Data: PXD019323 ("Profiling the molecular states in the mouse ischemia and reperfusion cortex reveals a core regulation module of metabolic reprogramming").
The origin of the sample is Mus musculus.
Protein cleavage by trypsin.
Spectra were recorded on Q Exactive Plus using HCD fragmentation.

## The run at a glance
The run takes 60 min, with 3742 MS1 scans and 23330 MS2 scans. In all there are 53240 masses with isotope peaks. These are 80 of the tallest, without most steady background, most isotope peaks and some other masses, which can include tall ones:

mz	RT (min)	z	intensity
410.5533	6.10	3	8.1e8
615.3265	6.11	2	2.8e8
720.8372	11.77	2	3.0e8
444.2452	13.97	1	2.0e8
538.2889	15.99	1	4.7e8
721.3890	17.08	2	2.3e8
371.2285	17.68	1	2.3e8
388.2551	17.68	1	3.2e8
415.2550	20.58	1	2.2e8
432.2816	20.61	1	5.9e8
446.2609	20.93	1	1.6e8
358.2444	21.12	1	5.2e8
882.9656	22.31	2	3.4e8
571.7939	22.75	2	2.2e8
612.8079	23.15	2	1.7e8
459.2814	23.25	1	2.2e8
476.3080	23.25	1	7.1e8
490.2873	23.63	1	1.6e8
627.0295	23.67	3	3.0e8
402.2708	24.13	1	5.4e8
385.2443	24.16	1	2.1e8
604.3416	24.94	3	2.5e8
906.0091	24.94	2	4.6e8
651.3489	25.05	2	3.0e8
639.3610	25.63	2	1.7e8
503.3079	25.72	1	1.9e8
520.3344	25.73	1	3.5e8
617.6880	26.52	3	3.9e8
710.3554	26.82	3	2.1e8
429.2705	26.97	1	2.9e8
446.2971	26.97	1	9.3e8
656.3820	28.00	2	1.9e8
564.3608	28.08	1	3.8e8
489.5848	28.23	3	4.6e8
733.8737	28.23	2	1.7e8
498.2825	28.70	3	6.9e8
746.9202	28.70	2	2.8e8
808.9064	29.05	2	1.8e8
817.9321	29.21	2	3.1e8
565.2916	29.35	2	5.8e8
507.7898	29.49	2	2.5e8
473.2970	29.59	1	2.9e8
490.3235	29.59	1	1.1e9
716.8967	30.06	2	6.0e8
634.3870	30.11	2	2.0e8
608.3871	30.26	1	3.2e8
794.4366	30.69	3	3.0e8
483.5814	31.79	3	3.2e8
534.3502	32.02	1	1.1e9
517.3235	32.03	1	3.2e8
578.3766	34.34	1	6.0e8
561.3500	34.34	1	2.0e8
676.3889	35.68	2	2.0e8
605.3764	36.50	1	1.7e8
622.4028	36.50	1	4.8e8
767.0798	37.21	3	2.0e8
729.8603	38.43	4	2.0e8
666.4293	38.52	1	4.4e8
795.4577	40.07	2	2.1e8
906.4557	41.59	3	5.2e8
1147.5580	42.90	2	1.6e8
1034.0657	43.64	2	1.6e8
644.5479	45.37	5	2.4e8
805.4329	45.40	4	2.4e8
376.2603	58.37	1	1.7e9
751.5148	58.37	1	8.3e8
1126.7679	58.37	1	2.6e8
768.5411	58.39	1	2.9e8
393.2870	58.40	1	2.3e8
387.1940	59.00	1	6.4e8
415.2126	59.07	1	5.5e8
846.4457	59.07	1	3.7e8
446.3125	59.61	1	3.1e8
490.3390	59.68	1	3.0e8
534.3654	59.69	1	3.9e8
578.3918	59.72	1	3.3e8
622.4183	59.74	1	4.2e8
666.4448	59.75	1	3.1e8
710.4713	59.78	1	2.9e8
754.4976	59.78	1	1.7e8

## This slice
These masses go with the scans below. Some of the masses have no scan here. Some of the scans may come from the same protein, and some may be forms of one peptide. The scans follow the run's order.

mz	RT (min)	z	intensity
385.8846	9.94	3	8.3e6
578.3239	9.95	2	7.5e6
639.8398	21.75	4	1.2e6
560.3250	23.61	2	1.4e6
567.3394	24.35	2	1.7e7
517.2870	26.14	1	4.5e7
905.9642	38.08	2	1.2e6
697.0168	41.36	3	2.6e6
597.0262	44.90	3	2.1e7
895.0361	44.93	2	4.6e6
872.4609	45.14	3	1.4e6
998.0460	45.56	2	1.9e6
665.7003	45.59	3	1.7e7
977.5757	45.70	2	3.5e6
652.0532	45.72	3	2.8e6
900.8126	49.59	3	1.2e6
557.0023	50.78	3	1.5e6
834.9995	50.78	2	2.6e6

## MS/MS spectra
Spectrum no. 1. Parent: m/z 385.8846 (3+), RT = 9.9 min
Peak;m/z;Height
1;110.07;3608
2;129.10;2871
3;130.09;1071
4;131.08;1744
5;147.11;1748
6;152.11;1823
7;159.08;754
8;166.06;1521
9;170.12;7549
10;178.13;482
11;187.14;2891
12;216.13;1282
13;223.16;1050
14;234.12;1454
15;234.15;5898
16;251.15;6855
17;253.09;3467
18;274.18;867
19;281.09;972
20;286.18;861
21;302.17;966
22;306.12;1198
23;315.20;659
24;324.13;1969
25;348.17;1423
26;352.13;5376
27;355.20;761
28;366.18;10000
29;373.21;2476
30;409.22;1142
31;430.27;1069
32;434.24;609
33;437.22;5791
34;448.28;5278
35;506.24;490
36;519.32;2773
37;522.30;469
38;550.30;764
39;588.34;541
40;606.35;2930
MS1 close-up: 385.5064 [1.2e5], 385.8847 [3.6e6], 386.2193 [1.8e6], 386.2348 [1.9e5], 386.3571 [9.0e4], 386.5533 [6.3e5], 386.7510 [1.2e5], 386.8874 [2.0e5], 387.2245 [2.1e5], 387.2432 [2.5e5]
Annotation:
immonium H	110.07
y1-H2O+	129.10
y1-NH3+	130.09
int. SA-CO	131.08
y1+	147.11
int. SA	159.08
y2-H2O+	216.13
a2+	223.16
y2+	234.15
b2+	251.15
int. HD	253.09
int. K(+86.04)S-CO	274.18
int. AK(+86.04)	286.18
int. K(+86.04)S	302.17
int. HDA	324.13
b3-H2O+	348.17
int. SAK(+86.04)-H2O	355.20
b3+	366.18
int. SAK(+86.04)	373.21
a4+	409.22
y3-H2O+	430.27
b4+	437.22
y3+	448.28
y4+	519.32
a5+	522.30
b5+	550.30
y5-H2O+	588.34
y5+	606.35
Shortlist:
1. LHDALSAK(+86.04)SK (strong, 90%)
Protein: Fumarate hydratase, mitochondrial (Fh, P97807)

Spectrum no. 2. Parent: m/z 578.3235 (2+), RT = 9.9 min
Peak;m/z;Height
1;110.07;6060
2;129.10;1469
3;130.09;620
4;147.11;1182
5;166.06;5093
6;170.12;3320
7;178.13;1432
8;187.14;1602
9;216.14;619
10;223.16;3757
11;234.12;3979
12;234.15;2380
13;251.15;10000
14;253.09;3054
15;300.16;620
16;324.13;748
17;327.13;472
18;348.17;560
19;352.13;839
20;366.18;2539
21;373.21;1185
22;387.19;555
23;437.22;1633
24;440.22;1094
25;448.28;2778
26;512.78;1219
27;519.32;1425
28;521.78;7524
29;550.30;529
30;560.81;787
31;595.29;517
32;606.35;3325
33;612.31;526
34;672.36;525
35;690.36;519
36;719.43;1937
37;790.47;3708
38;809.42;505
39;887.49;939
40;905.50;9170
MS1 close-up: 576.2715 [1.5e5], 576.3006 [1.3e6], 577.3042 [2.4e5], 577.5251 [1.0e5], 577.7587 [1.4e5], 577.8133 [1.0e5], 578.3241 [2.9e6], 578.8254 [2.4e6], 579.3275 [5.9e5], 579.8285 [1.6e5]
Same neutral mass as scan 1, in a different charge state and at about the same time. Shared peaks include scan 1's b3+, b4+, b5+, y1+, y2+, y3+, y4+ and y5+.
Annotation:
immonium H	110.07
y1-H2O+	129.10
y1-NH3+	130.09
y1+	147.11
y2-H2O+	216.14
a2+	223.16
y2+	234.15
b2+	251.15
int. HD	253.09
int. DAL	300.16
int. HDA	324.13
b3-H2O+	348.17
b3+	366.18
int. SAK(+86.04)	373.21
int. DALS	387.19
b4+	437.22
y3+	448.28
y9-H2O++	512.78
y4+	519.32
y9++	521.78
b5+	550.30
y5+	606.35
b7-H2O+	690.36
y6+	719.43
y7+	790.47
y8-H2O+	887.49
y8+	905.50
Shortlist:
1. LHDALSAK(+86.04)SK (strong, 90%)
Protein: Fumarate hydratase, mitochondrial (Fh, P97807)

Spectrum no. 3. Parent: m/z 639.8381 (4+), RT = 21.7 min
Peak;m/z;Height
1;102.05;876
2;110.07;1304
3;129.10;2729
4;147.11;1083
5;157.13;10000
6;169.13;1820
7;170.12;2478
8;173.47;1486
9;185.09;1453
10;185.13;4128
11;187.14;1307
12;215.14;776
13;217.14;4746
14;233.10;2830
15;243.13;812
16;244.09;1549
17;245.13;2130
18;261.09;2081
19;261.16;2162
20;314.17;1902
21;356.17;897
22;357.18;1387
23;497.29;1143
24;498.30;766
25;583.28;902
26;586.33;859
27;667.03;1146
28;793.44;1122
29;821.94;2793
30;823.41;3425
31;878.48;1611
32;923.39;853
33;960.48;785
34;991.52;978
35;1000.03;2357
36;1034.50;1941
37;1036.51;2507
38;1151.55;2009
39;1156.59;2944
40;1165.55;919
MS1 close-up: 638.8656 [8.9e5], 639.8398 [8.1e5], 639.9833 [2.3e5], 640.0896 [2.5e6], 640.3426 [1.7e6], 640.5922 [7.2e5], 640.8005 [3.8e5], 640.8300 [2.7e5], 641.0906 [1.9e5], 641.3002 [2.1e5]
Annotation:
immonium E	102.05
immonium H	110.07
y1-H2O+	129.10
y1+	147.11
a2+	157.13
b2+	185.13
int. IE-CO	215.14
int. ML-CO	217.14
int. EM-CO	233.10
int. IE	243.13
int. GGE	244.09
int. ML	245.13
int. EM	261.09
y2+	261.16
b3+	314.17
int. LGGE	357.18
y4+	497.29
y18+++	667.03
y14++	821.94
y7+	823.41
y15++	878.48
y8+	960.48
y18-NH3++	991.52
y18++	1000.03
y10+	1156.59
Shortlist:
1. AIEMLGGELGSKK(+86.04)PVHPNDHVNK (weak, 45%)
2. AIEMLGGELGSK(+86.04)KPVHPNDHVNK (weak, 45%)
The fragments leave the site open.
Protein: Fumarate hydratase, mitochondrial (Fh, P97807)

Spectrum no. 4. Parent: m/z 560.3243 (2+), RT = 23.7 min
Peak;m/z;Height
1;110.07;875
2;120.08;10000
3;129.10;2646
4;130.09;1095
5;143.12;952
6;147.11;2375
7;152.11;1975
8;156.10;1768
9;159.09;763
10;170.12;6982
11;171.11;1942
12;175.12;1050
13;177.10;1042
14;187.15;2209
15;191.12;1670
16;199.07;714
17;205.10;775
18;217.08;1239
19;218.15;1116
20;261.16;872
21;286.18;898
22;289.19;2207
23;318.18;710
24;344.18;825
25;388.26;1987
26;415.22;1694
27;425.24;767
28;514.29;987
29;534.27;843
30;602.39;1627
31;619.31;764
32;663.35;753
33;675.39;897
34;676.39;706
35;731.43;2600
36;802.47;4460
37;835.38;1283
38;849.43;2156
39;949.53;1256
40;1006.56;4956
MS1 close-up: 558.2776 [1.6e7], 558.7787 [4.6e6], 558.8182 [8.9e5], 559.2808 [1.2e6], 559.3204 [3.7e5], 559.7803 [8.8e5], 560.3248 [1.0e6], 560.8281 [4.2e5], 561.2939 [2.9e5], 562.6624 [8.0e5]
Annotation:
immonium F	120.08
y1-H2O+	129.10
y1-NH3+	130.09
a2+	143.12
y1+	147.11
b2+	171.11
int. GF-CO	177.10
int. GF	205.10
y2+	218.15
y3+	289.19
b3+	318.18
int. EK(+86.04)	344.18
y4+	388.26
int. AEK(+86.04)	415.22
int. AEK(+86.04)V	514.29
y5+	602.39
y6+	731.43
y7+	802.47
y8+	949.53
y9+	1006.56
Shortlist:
1. IGFAEK(+86.04)VAAK (strong, 90%)
Protein: Fumarate hydratase, mitochondrial (Fh, P97807)

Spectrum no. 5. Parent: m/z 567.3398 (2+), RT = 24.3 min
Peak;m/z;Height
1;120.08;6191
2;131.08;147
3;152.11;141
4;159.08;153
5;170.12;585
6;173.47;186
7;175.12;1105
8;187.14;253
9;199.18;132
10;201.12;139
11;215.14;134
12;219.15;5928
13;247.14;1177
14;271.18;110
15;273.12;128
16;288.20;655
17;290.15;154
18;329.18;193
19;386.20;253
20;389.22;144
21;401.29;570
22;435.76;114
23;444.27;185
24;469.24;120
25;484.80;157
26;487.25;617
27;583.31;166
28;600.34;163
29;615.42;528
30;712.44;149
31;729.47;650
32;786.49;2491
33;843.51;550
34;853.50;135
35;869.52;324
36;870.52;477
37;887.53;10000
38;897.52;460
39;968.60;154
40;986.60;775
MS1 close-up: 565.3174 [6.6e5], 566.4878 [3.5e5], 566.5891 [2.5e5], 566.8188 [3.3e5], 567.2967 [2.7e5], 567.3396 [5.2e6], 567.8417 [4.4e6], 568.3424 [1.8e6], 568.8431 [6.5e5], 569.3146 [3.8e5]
Annotation:
immonium F	120.08
int. TG-CO	131.08
int. TG	159.08
y1+	175.12
int. VT	201.12
a2+	219.15
b2+	247.14
y2-NH3+	271.18
int. TGN	273.12
y2+	288.20
int. NK(+86.04)	329.18
int. GNK(+86.04)	386.20
y3+	401.29
y7++	444.27
y8-H2O++	484.80
int. TGNK(+86.04)	487.25
y4+	615.42
y5-NH3+	712.44
y5+	729.47
y6+	786.49
y7-H2O+	869.52
y7+	887.53
y8-H2O+	968.60
y8+	986.60
Shortlist:
1. FVTGNK(+86.04)ILR (strong, 90%)
Protein: Small ribosomal subunit protein uS15 (Rps13, P62301)

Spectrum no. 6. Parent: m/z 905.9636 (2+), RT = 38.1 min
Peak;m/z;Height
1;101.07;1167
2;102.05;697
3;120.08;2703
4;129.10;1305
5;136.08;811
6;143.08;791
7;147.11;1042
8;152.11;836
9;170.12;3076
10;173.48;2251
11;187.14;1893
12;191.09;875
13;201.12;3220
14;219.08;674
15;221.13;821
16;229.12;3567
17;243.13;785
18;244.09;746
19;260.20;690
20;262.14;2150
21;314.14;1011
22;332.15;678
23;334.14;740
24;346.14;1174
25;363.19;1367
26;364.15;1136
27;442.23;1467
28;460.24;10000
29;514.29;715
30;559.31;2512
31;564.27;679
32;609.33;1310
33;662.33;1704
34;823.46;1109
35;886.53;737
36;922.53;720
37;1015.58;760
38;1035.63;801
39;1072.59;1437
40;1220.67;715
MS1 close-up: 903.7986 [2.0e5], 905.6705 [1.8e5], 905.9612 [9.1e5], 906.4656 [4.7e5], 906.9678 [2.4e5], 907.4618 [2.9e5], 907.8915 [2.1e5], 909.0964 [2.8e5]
Annotation:
immonium E	102.05
immonium F	120.08
y1-H2O+	129.10
y1+	147.11
a2+	201.12
b2+	229.12
int. EL	243.13
y2+	262.14
int. PTD	314.14
int. FGE	334.14
int. FDT-H2O	346.14
y3+	363.19
int. FDT	364.15
y4-H2O+	442.23
y4+	460.24
int. GELK(+86.04)	514.29
y5+	559.31
y7+	886.53
y8+	1015.58
y9+	1072.59
Shortlist:
1. VEFDTFGELK(+86.04)VPTDK (strong, 90%)
Protein: Fumarate hydratase, mitochondrial (Fh, P97807)

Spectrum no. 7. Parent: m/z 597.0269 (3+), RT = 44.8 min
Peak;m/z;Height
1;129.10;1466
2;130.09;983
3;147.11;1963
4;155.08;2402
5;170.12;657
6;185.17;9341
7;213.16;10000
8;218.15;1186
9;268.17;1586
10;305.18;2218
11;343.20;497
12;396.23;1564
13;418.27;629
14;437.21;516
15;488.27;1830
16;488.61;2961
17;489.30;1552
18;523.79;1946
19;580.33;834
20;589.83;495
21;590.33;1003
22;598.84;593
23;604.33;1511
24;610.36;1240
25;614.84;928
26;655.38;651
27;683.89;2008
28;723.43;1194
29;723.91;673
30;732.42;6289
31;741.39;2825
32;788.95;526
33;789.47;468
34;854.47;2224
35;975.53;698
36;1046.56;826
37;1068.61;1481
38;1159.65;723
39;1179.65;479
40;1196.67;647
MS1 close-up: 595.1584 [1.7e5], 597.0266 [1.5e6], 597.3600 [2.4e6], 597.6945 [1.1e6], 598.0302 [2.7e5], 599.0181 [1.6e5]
Annotation:
y1-H2O+	129.10
y1-NH3+	130.09
y1+	147.11
int. PG	155.08
a2+	185.17
b2+	213.16
y2+	218.15
int. LPG	268.17
y3+	305.18
int. QK(+86.04)	343.20
int. PGLQ	396.23
y4+	418.27
int. LHDA	437.21
y13+++	488.61
y5+	489.30
y10-H2O++	589.83
y10-NH3++	590.33
y10++	598.84
y6+	604.33
int. PGLQK(+86.04)	610.36
y11++	655.38
y12++	683.89
y13-NH3++	723.91
y13++	732.42
y7+	741.39
y14++	788.95
y8+	854.47
y9+	1068.61
y10-NH3+	1179.65
y10+	1196.67
Shortlist:
1. VLLPGLQK(+86.04)LHDALSAK (strong, 90%)
Protein: Fumarate hydratase, mitochondrial (Fh, P97807)

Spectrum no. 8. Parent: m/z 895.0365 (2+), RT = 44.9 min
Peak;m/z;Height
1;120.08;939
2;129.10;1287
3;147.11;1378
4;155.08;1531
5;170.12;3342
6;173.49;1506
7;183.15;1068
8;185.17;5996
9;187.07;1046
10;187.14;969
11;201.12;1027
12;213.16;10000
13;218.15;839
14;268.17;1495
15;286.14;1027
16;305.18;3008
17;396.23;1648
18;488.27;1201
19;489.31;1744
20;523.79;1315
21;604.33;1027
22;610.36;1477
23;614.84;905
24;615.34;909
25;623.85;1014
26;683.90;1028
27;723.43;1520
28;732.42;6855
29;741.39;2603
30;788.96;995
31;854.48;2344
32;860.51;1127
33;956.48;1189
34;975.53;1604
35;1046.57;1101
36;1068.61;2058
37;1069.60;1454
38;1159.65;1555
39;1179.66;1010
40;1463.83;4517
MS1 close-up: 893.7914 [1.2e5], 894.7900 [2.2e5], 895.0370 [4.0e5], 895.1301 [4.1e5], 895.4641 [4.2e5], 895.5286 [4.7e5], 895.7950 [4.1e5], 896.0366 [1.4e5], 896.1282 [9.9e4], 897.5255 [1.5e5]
The same neutral mass as scan 7, in a different charge state and at about the same time. The peaks in common include that scan's y5+, y6+, y7+, y8+, y9+, y12++, y13++ and y14++.
Annotation:
y1-H2O+	129.10
y1+	147.11
int. PG	155.08
a2+	185.17
int. DA	187.07
y2-NH3+	201.12
b2+	213.16
y2+	218.15
int. LPG	268.17
y3+	305.18
int. PGLQ	396.23
y5+	489.31
y6+	604.33
int. PGLQK(+86.04)	610.36
y12++	683.90
y13++	732.42
y7+	741.39
y14++	788.96
y8+	854.48
y9+	1068.61
y10-NH3+	1179.66
y13+	1463.83
Shortlist:
1. VLLPGLQK(+86.04)LHDALSAK (strong, 90%)
Protein: Fumarate hydratase, mitochondrial (Fh, P97807)

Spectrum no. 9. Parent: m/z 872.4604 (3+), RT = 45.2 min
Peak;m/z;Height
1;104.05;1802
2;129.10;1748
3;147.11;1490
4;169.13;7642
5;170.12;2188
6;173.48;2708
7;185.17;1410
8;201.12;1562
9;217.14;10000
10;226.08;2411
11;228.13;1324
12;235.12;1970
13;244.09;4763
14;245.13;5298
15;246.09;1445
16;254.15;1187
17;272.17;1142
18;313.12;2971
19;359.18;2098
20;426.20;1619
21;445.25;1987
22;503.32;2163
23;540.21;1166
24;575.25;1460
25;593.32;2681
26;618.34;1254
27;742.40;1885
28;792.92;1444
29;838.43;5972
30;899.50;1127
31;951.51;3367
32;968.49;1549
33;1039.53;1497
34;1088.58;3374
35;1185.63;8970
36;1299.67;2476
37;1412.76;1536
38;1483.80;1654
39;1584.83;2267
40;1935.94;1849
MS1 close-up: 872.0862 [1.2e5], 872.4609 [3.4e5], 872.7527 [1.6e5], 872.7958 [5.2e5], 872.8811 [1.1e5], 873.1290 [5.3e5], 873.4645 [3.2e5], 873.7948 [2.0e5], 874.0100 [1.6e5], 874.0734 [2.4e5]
Annotation:
immonium M	104.05
y1-H2O+	129.10
y1+	147.11
y2-NH3+	201.12
a2+	217.14
int. NE-H2O	226.08
int. LN	228.13
int. PH	235.12
int. NE	244.09
b2+	245.13
int. MN	246.09
b3+	359.18
int. SLML	445.25
y4+	503.32
b5+	575.25
y10++	593.32
y5+	618.34
y13++	742.40
y14++	792.92
y7+	838.43
y8+	951.51
y9+	1088.58
y10+	1185.63
y11+	1299.67
y12+	1412.76
y13+	1483.80
y14+	1584.83
Shortlist:
1. LMNESLMLVTALNPHIGYDK(+86.04)AAK (strong, 90%)
Protein: Fumarate hydratase, mitochondrial (Fh, P97807)

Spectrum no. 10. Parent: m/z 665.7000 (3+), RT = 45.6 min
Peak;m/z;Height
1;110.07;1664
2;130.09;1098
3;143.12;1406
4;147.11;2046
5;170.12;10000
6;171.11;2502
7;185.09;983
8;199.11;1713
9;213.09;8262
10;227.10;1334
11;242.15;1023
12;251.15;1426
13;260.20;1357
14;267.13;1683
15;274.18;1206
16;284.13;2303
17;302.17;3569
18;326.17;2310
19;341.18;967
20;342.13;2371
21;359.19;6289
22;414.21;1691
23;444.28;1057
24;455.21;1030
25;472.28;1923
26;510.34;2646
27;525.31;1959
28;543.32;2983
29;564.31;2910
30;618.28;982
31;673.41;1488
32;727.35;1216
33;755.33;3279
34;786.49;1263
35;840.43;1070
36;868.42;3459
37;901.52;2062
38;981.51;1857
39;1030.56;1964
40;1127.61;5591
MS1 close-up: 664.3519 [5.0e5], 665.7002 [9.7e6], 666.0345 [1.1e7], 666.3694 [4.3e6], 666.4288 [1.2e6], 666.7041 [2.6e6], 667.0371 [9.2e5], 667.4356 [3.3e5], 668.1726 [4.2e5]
Annotation:
immonium H	110.07
y1-NH3+	130.09
int. GL-CO	143.12
y1+	147.11
int. GL	171.11
int. PD-CO	185.09
int. PE-CO	199.11
int. PD	213.09
int. PE	227.10
int. GLA	242.15
int. HL	251.15
y2+	260.20
a2+	274.18
int. APD	284.13
b2+	302.17
int. PDL	326.17
b3-H2O+	341.18
int. PED	342.13
b3+	359.19
int. LYH	414.21
a4+	444.28
int. DLPE	455.21
b4+	472.28
y4+	510.34
b5-H2O+	525.31
b5+	543.32
y9++	564.31
int. PEDLY	618.28
y5+	673.41
y6+	786.49
y7+	901.52
y8+	1030.56
y9+	1127.61
Shortlist:
1. SK(+86.04)GLAPDLPEDLYHLIK (strong, 90%)
Protein: Small ribosomal subunit protein uS15 (Rps13, P62301)

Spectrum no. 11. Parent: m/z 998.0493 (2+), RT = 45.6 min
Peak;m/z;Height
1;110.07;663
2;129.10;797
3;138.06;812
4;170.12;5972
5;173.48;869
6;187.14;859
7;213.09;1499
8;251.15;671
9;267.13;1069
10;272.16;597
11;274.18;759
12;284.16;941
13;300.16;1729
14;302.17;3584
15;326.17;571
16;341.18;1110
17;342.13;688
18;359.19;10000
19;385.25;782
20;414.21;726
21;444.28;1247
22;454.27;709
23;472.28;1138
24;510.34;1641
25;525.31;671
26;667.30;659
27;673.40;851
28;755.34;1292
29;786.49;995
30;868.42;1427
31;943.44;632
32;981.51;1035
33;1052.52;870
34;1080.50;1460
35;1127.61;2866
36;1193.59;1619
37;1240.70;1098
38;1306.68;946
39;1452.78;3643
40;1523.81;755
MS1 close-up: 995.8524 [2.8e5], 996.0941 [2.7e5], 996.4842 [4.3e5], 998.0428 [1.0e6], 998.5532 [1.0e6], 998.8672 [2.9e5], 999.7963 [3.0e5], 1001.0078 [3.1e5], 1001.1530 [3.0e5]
Same neutral mass as scan 10, in a different charge state and at about the same time. Shared peaks include scan 10's b2+, b3+, b4+, y4+, y5+, y6+ and y9+.
Annotation:
immonium H	110.07
y1-H2O+	129.10
int. PD	213.09
int. HL	251.15
int. K(+86.04)G	272.16
a2+	274.18
b2-H2O+	284.16
b2+	302.17
int. PDL	326.17
b3-H2O+	341.18
int. PED	342.13
b3+	359.19
int. LYH	414.21
a4+	444.28
b4-H2O+	454.27
b4+	472.28
y4+	510.34
b5-H2O+	525.31
int. PDLPED	667.30
y5+	673.40
int. PEDLYH	755.34
y6+	786.49
y9+	1127.61
y10+	1240.70
y12+	1452.78
y13+	1523.81
Shortlist:
1. SK(+86.04)GLAPDLPEDLYHLIK (strong, 90%)
Protein: Small ribosomal subunit protein uS15 (Rps13, P62301)

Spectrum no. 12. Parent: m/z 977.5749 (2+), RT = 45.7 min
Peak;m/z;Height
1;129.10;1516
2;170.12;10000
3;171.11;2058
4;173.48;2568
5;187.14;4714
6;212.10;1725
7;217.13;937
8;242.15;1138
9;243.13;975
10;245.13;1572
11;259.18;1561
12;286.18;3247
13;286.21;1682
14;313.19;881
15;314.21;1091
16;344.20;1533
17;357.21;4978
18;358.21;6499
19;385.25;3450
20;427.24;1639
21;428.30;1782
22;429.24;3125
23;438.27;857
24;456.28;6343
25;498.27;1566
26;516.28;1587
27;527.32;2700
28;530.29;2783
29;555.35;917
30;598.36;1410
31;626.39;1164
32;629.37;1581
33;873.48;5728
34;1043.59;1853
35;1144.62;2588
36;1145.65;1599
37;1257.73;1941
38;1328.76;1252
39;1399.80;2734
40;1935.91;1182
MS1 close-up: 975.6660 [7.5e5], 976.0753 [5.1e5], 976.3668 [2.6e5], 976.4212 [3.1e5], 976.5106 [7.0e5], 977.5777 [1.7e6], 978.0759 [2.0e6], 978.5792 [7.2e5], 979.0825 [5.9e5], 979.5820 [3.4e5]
Annotation:
y1-H2O+	129.10
b2+	171.11
int. PN	212.10
int. PF-CO	217.13
b3+	242.15
int. PF	245.13
int. AK(+86.04)	286.18
int. K(+86.04)V-CO	286.21
int. K(+86.04)V	314.21
int. PFV	344.20
int. AAK(+86.04)	357.21
y3+	358.21
int. AK(+86.04)V	385.25
y4+	429.24
b4-H2O+	438.27
b4+	456.28
int. PFVTA	516.28
y5+	530.29
b5+	555.35
b6+	626.39
y6+	629.37
y8+	873.48
y10+	1043.59
y11+	1144.62
y12+	1257.73
y13+	1328.76
y14+	1399.80
Shortlist:
1. VAAK(+86.04)VAALTGLPFVTAPNK (strong, 90%)
Protein: Fumarate hydratase, mitochondrial (Fh, P97807)

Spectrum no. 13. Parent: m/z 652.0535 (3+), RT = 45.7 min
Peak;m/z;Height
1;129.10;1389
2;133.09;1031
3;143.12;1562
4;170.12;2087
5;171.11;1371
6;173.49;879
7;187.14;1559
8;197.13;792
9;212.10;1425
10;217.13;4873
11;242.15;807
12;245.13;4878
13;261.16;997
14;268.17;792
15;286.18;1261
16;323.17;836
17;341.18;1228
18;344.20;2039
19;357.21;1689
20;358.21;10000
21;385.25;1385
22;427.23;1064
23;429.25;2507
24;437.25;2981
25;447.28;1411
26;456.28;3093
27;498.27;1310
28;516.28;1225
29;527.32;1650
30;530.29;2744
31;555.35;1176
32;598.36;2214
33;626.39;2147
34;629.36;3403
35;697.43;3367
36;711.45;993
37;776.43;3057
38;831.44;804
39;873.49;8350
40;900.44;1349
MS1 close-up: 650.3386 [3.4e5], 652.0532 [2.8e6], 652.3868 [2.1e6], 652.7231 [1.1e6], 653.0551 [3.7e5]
The same neutral mass as scan 12, in a different charge state and at about the same time. Recurring here: that scan's b4+, b5+, b6+, y3+, y4+, y5+, y6+ and y8+.
Annotation:
y1-H2O+	129.10
a2+	143.12
b2+	171.11
int. PN	212.10
int. PF-CO	217.13
b3+	242.15
int. PF	245.13
y2+	261.16
int. GLP	268.17
int. AK(+86.04)	286.18
y3-NH3+	341.18
int. PFV	344.20
int. AAK(+86.04)	357.21
y3+	358.21
int. AK(+86.04)V	385.25
y4+	429.25
y8++	437.25
b9-H2O++	447.28
b4+	456.28
int. PFVTA	516.28
y5+	530.29
b5+	555.35
b6+	626.39
y6+	629.36
b7+	697.43
y7+	776.43
y8+	873.49
Shortlist:
1. VAAK(+86.04)VAALTGLPFVTAPNK (strong, 90%)
Protein: Fumarate hydratase, mitochondrial (Fh, P97807)

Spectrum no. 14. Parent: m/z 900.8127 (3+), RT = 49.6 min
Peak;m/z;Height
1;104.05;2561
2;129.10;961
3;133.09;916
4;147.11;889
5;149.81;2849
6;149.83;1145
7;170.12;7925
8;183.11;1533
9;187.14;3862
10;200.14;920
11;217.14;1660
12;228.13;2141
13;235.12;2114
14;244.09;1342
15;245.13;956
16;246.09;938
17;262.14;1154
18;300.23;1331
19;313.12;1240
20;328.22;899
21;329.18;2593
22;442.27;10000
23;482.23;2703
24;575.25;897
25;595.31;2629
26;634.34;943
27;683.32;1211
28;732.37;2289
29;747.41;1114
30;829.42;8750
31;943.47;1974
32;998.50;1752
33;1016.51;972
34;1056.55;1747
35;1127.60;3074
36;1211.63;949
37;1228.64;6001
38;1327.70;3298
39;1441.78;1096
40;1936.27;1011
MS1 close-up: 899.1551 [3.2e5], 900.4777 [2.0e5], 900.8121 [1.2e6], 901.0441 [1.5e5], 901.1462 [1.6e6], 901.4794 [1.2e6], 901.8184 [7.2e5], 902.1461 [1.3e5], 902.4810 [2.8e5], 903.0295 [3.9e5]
Annotation:
immonium M	104.05
y1-H2O+	129.10
y1+	147.11
a2+	200.14
int. LM-CO	217.14
b2+	228.13
int. PH	235.12
int. NE	244.09
int. LM	245.13
int. MN	246.09
y2+	262.14
int. K(+86.04)L-CO	300.23
int. K(+86.04)L	328.22
int. NK(+86.04)	329.18
b3+	442.27
y4+	482.23
y5+	595.31
int. PHIGYD	683.32
y6+	732.37
y7+	829.42
y8+	943.47
b8-H2O+	998.50
b8+	1016.51
y9+	1056.55
y10+	1127.60
y11+	1228.64
y12+	1327.70
Shortlist:
1. INK(+86.04)LMNESLMLVTALNPHIGYDK (strong, 90%)
Protein: Fumarate hydratase, mitochondrial (Fh, P97807)

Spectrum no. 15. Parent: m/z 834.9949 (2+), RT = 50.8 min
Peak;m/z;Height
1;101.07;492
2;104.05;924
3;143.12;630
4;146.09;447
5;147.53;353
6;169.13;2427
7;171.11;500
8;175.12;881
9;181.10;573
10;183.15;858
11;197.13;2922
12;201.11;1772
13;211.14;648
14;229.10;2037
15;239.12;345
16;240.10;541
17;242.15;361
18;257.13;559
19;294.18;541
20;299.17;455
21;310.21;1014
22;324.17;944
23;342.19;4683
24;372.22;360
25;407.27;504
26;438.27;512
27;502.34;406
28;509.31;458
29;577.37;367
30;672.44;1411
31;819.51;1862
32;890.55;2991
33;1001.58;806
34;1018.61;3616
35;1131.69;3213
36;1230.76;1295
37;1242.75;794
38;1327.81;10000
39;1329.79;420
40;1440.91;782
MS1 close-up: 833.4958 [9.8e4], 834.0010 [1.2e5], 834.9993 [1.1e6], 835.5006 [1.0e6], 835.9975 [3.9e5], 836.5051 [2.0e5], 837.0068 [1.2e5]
Annotation:
immonium Q	101.07
immonium M	104.05
int. GI-CO	143.12
int. PV-CO	169.13
int. GI	171.11
y1+	175.12
int. PI-CO	183.15
int. PV	197.13
a2+	201.11
int. PI	211.14
b2+	229.10
int. IQ	242.15
int. IPV	310.21
b3-H2O+	324.17
b3+	342.19
y2-NH3+	372.22
int. PIPV	407.27
int. PVIQ	438.27
y3+	502.34
int. PVIQA	509.31
y5+	672.44
y6+	819.51
y7+	890.55
y8-NH3+	1001.58
y8+	1018.61
y9+	1131.69
y10+	1230.76
y11+	1327.81
y12+	1440.91
Shortlist:
1. MPIPVIQAFGILK(+86.04)R (strong, 90%)
Protein: Fumarate hydratase, mitochondrial (Fh, P97807)

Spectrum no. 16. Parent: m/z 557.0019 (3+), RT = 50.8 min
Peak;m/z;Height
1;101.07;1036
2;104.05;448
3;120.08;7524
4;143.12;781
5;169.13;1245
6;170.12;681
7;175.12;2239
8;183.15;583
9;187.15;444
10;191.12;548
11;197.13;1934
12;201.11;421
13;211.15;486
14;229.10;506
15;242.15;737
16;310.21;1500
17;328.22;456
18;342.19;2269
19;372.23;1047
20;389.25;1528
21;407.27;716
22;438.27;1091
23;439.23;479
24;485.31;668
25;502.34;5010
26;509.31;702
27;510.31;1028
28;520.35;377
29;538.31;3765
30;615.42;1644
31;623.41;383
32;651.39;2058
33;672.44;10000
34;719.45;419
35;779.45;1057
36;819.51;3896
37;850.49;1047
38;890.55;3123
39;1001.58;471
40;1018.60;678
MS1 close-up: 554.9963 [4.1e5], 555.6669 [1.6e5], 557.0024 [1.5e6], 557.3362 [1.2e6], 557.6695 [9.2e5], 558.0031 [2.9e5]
The same neutral mass as scan 15, at another charge and at about the same time. The peaks in common include scan 15's b2+, b3+, y1+, y3+, y5+, y6+, y7+ and y8+.
Annotation:
immonium Q	101.07
immonium M	104.05
immonium F	120.08
int. PV-CO	169.13
y1+	175.12
int. PI-CO	183.15
int. PV	197.13
a2+	201.11
int. PI	211.15
b2+	229.10
int. IQ	242.15
int. IPV	310.21
int. LK(+86.04)	328.22
b3+	342.19
y2-NH3+	372.23
y2+	389.25
int. PIPV	407.27
int. PVIQ	438.27
y3-NH3+	485.31
y3+	502.34
int. PVIQA	509.31
a5+	510.31
int. PIPVI	520.35
b5+	538.31
y4+	615.42
b6+	651.39
y5+	672.44
b7+	779.45
y6+	819.51
b8+	850.49
y7+	890.55
y8-NH3+	1001.58
y8+	1018.60
Shortlist:
1. MPIPVIQAFGILK(+86.04)R (strong, 90%)
Protein: Fumarate hydratase, mitochondrial (Fh, P97807)

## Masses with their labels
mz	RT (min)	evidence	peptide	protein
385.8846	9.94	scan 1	LHDALSAK(+86.04)SK	Fh
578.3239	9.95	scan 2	LHDALSAK(+86.04)SK	Fh
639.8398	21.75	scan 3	AIEMLGGELGSKK(+86.04)PVHPNDHVNK (site uncertain)	Fh
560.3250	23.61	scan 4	IGFAEK(+86.04)VAAK	Fh
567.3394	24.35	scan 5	FVTGNK(+86.04)ILR	Rps13
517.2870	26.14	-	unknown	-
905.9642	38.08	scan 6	VEFDTFGELK(+86.04)VPTDK	Fh
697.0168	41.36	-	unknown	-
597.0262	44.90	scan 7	VLLPGLQK(+86.04)LHDALSAK	Fh
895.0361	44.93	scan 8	VLLPGLQK(+86.04)LHDALSAK	Fh
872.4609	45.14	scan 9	LMNESLMLVTALNPHIGYDK(+86.04)AAK	Fh
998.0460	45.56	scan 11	SK(+86.04)GLAPDLPEDLYHLIK	Rps13
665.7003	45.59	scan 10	SK(+86.04)GLAPDLPEDLYHLIK	Rps13
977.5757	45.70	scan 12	VAAK(+86.04)VAALTGLPFVTAPNK	Fh
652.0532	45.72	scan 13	VAAK(+86.04)VAALTGLPFVTAPNK	Fh
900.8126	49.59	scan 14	INK(+86.04)LMNESLMLVTALNPHIGYDK	Fh
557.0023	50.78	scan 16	MPIPVIQAFGILK(+86.04)R	Fh
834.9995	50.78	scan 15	MPIPVIQAFGILK(+86.04)R	Fh

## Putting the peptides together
- Scans 1, 2, 3, 4, 6, 7, 8, 9, 12, 13, 14, 15 and 16: 9 peptides of Fumarate hydratase, mitochondrial (Fh, P97807). These scans cover residues 49-63, 85-98, 158-180, 203-220, 284-308 and 442-467 of its 507 residues.
- Scans 5, 10 and 11: 2 peptides of Small ribosomal subunit protein uS15 (Rps13, P62301). These scans cover residues 65-73 and 77-93 of its 151 residues.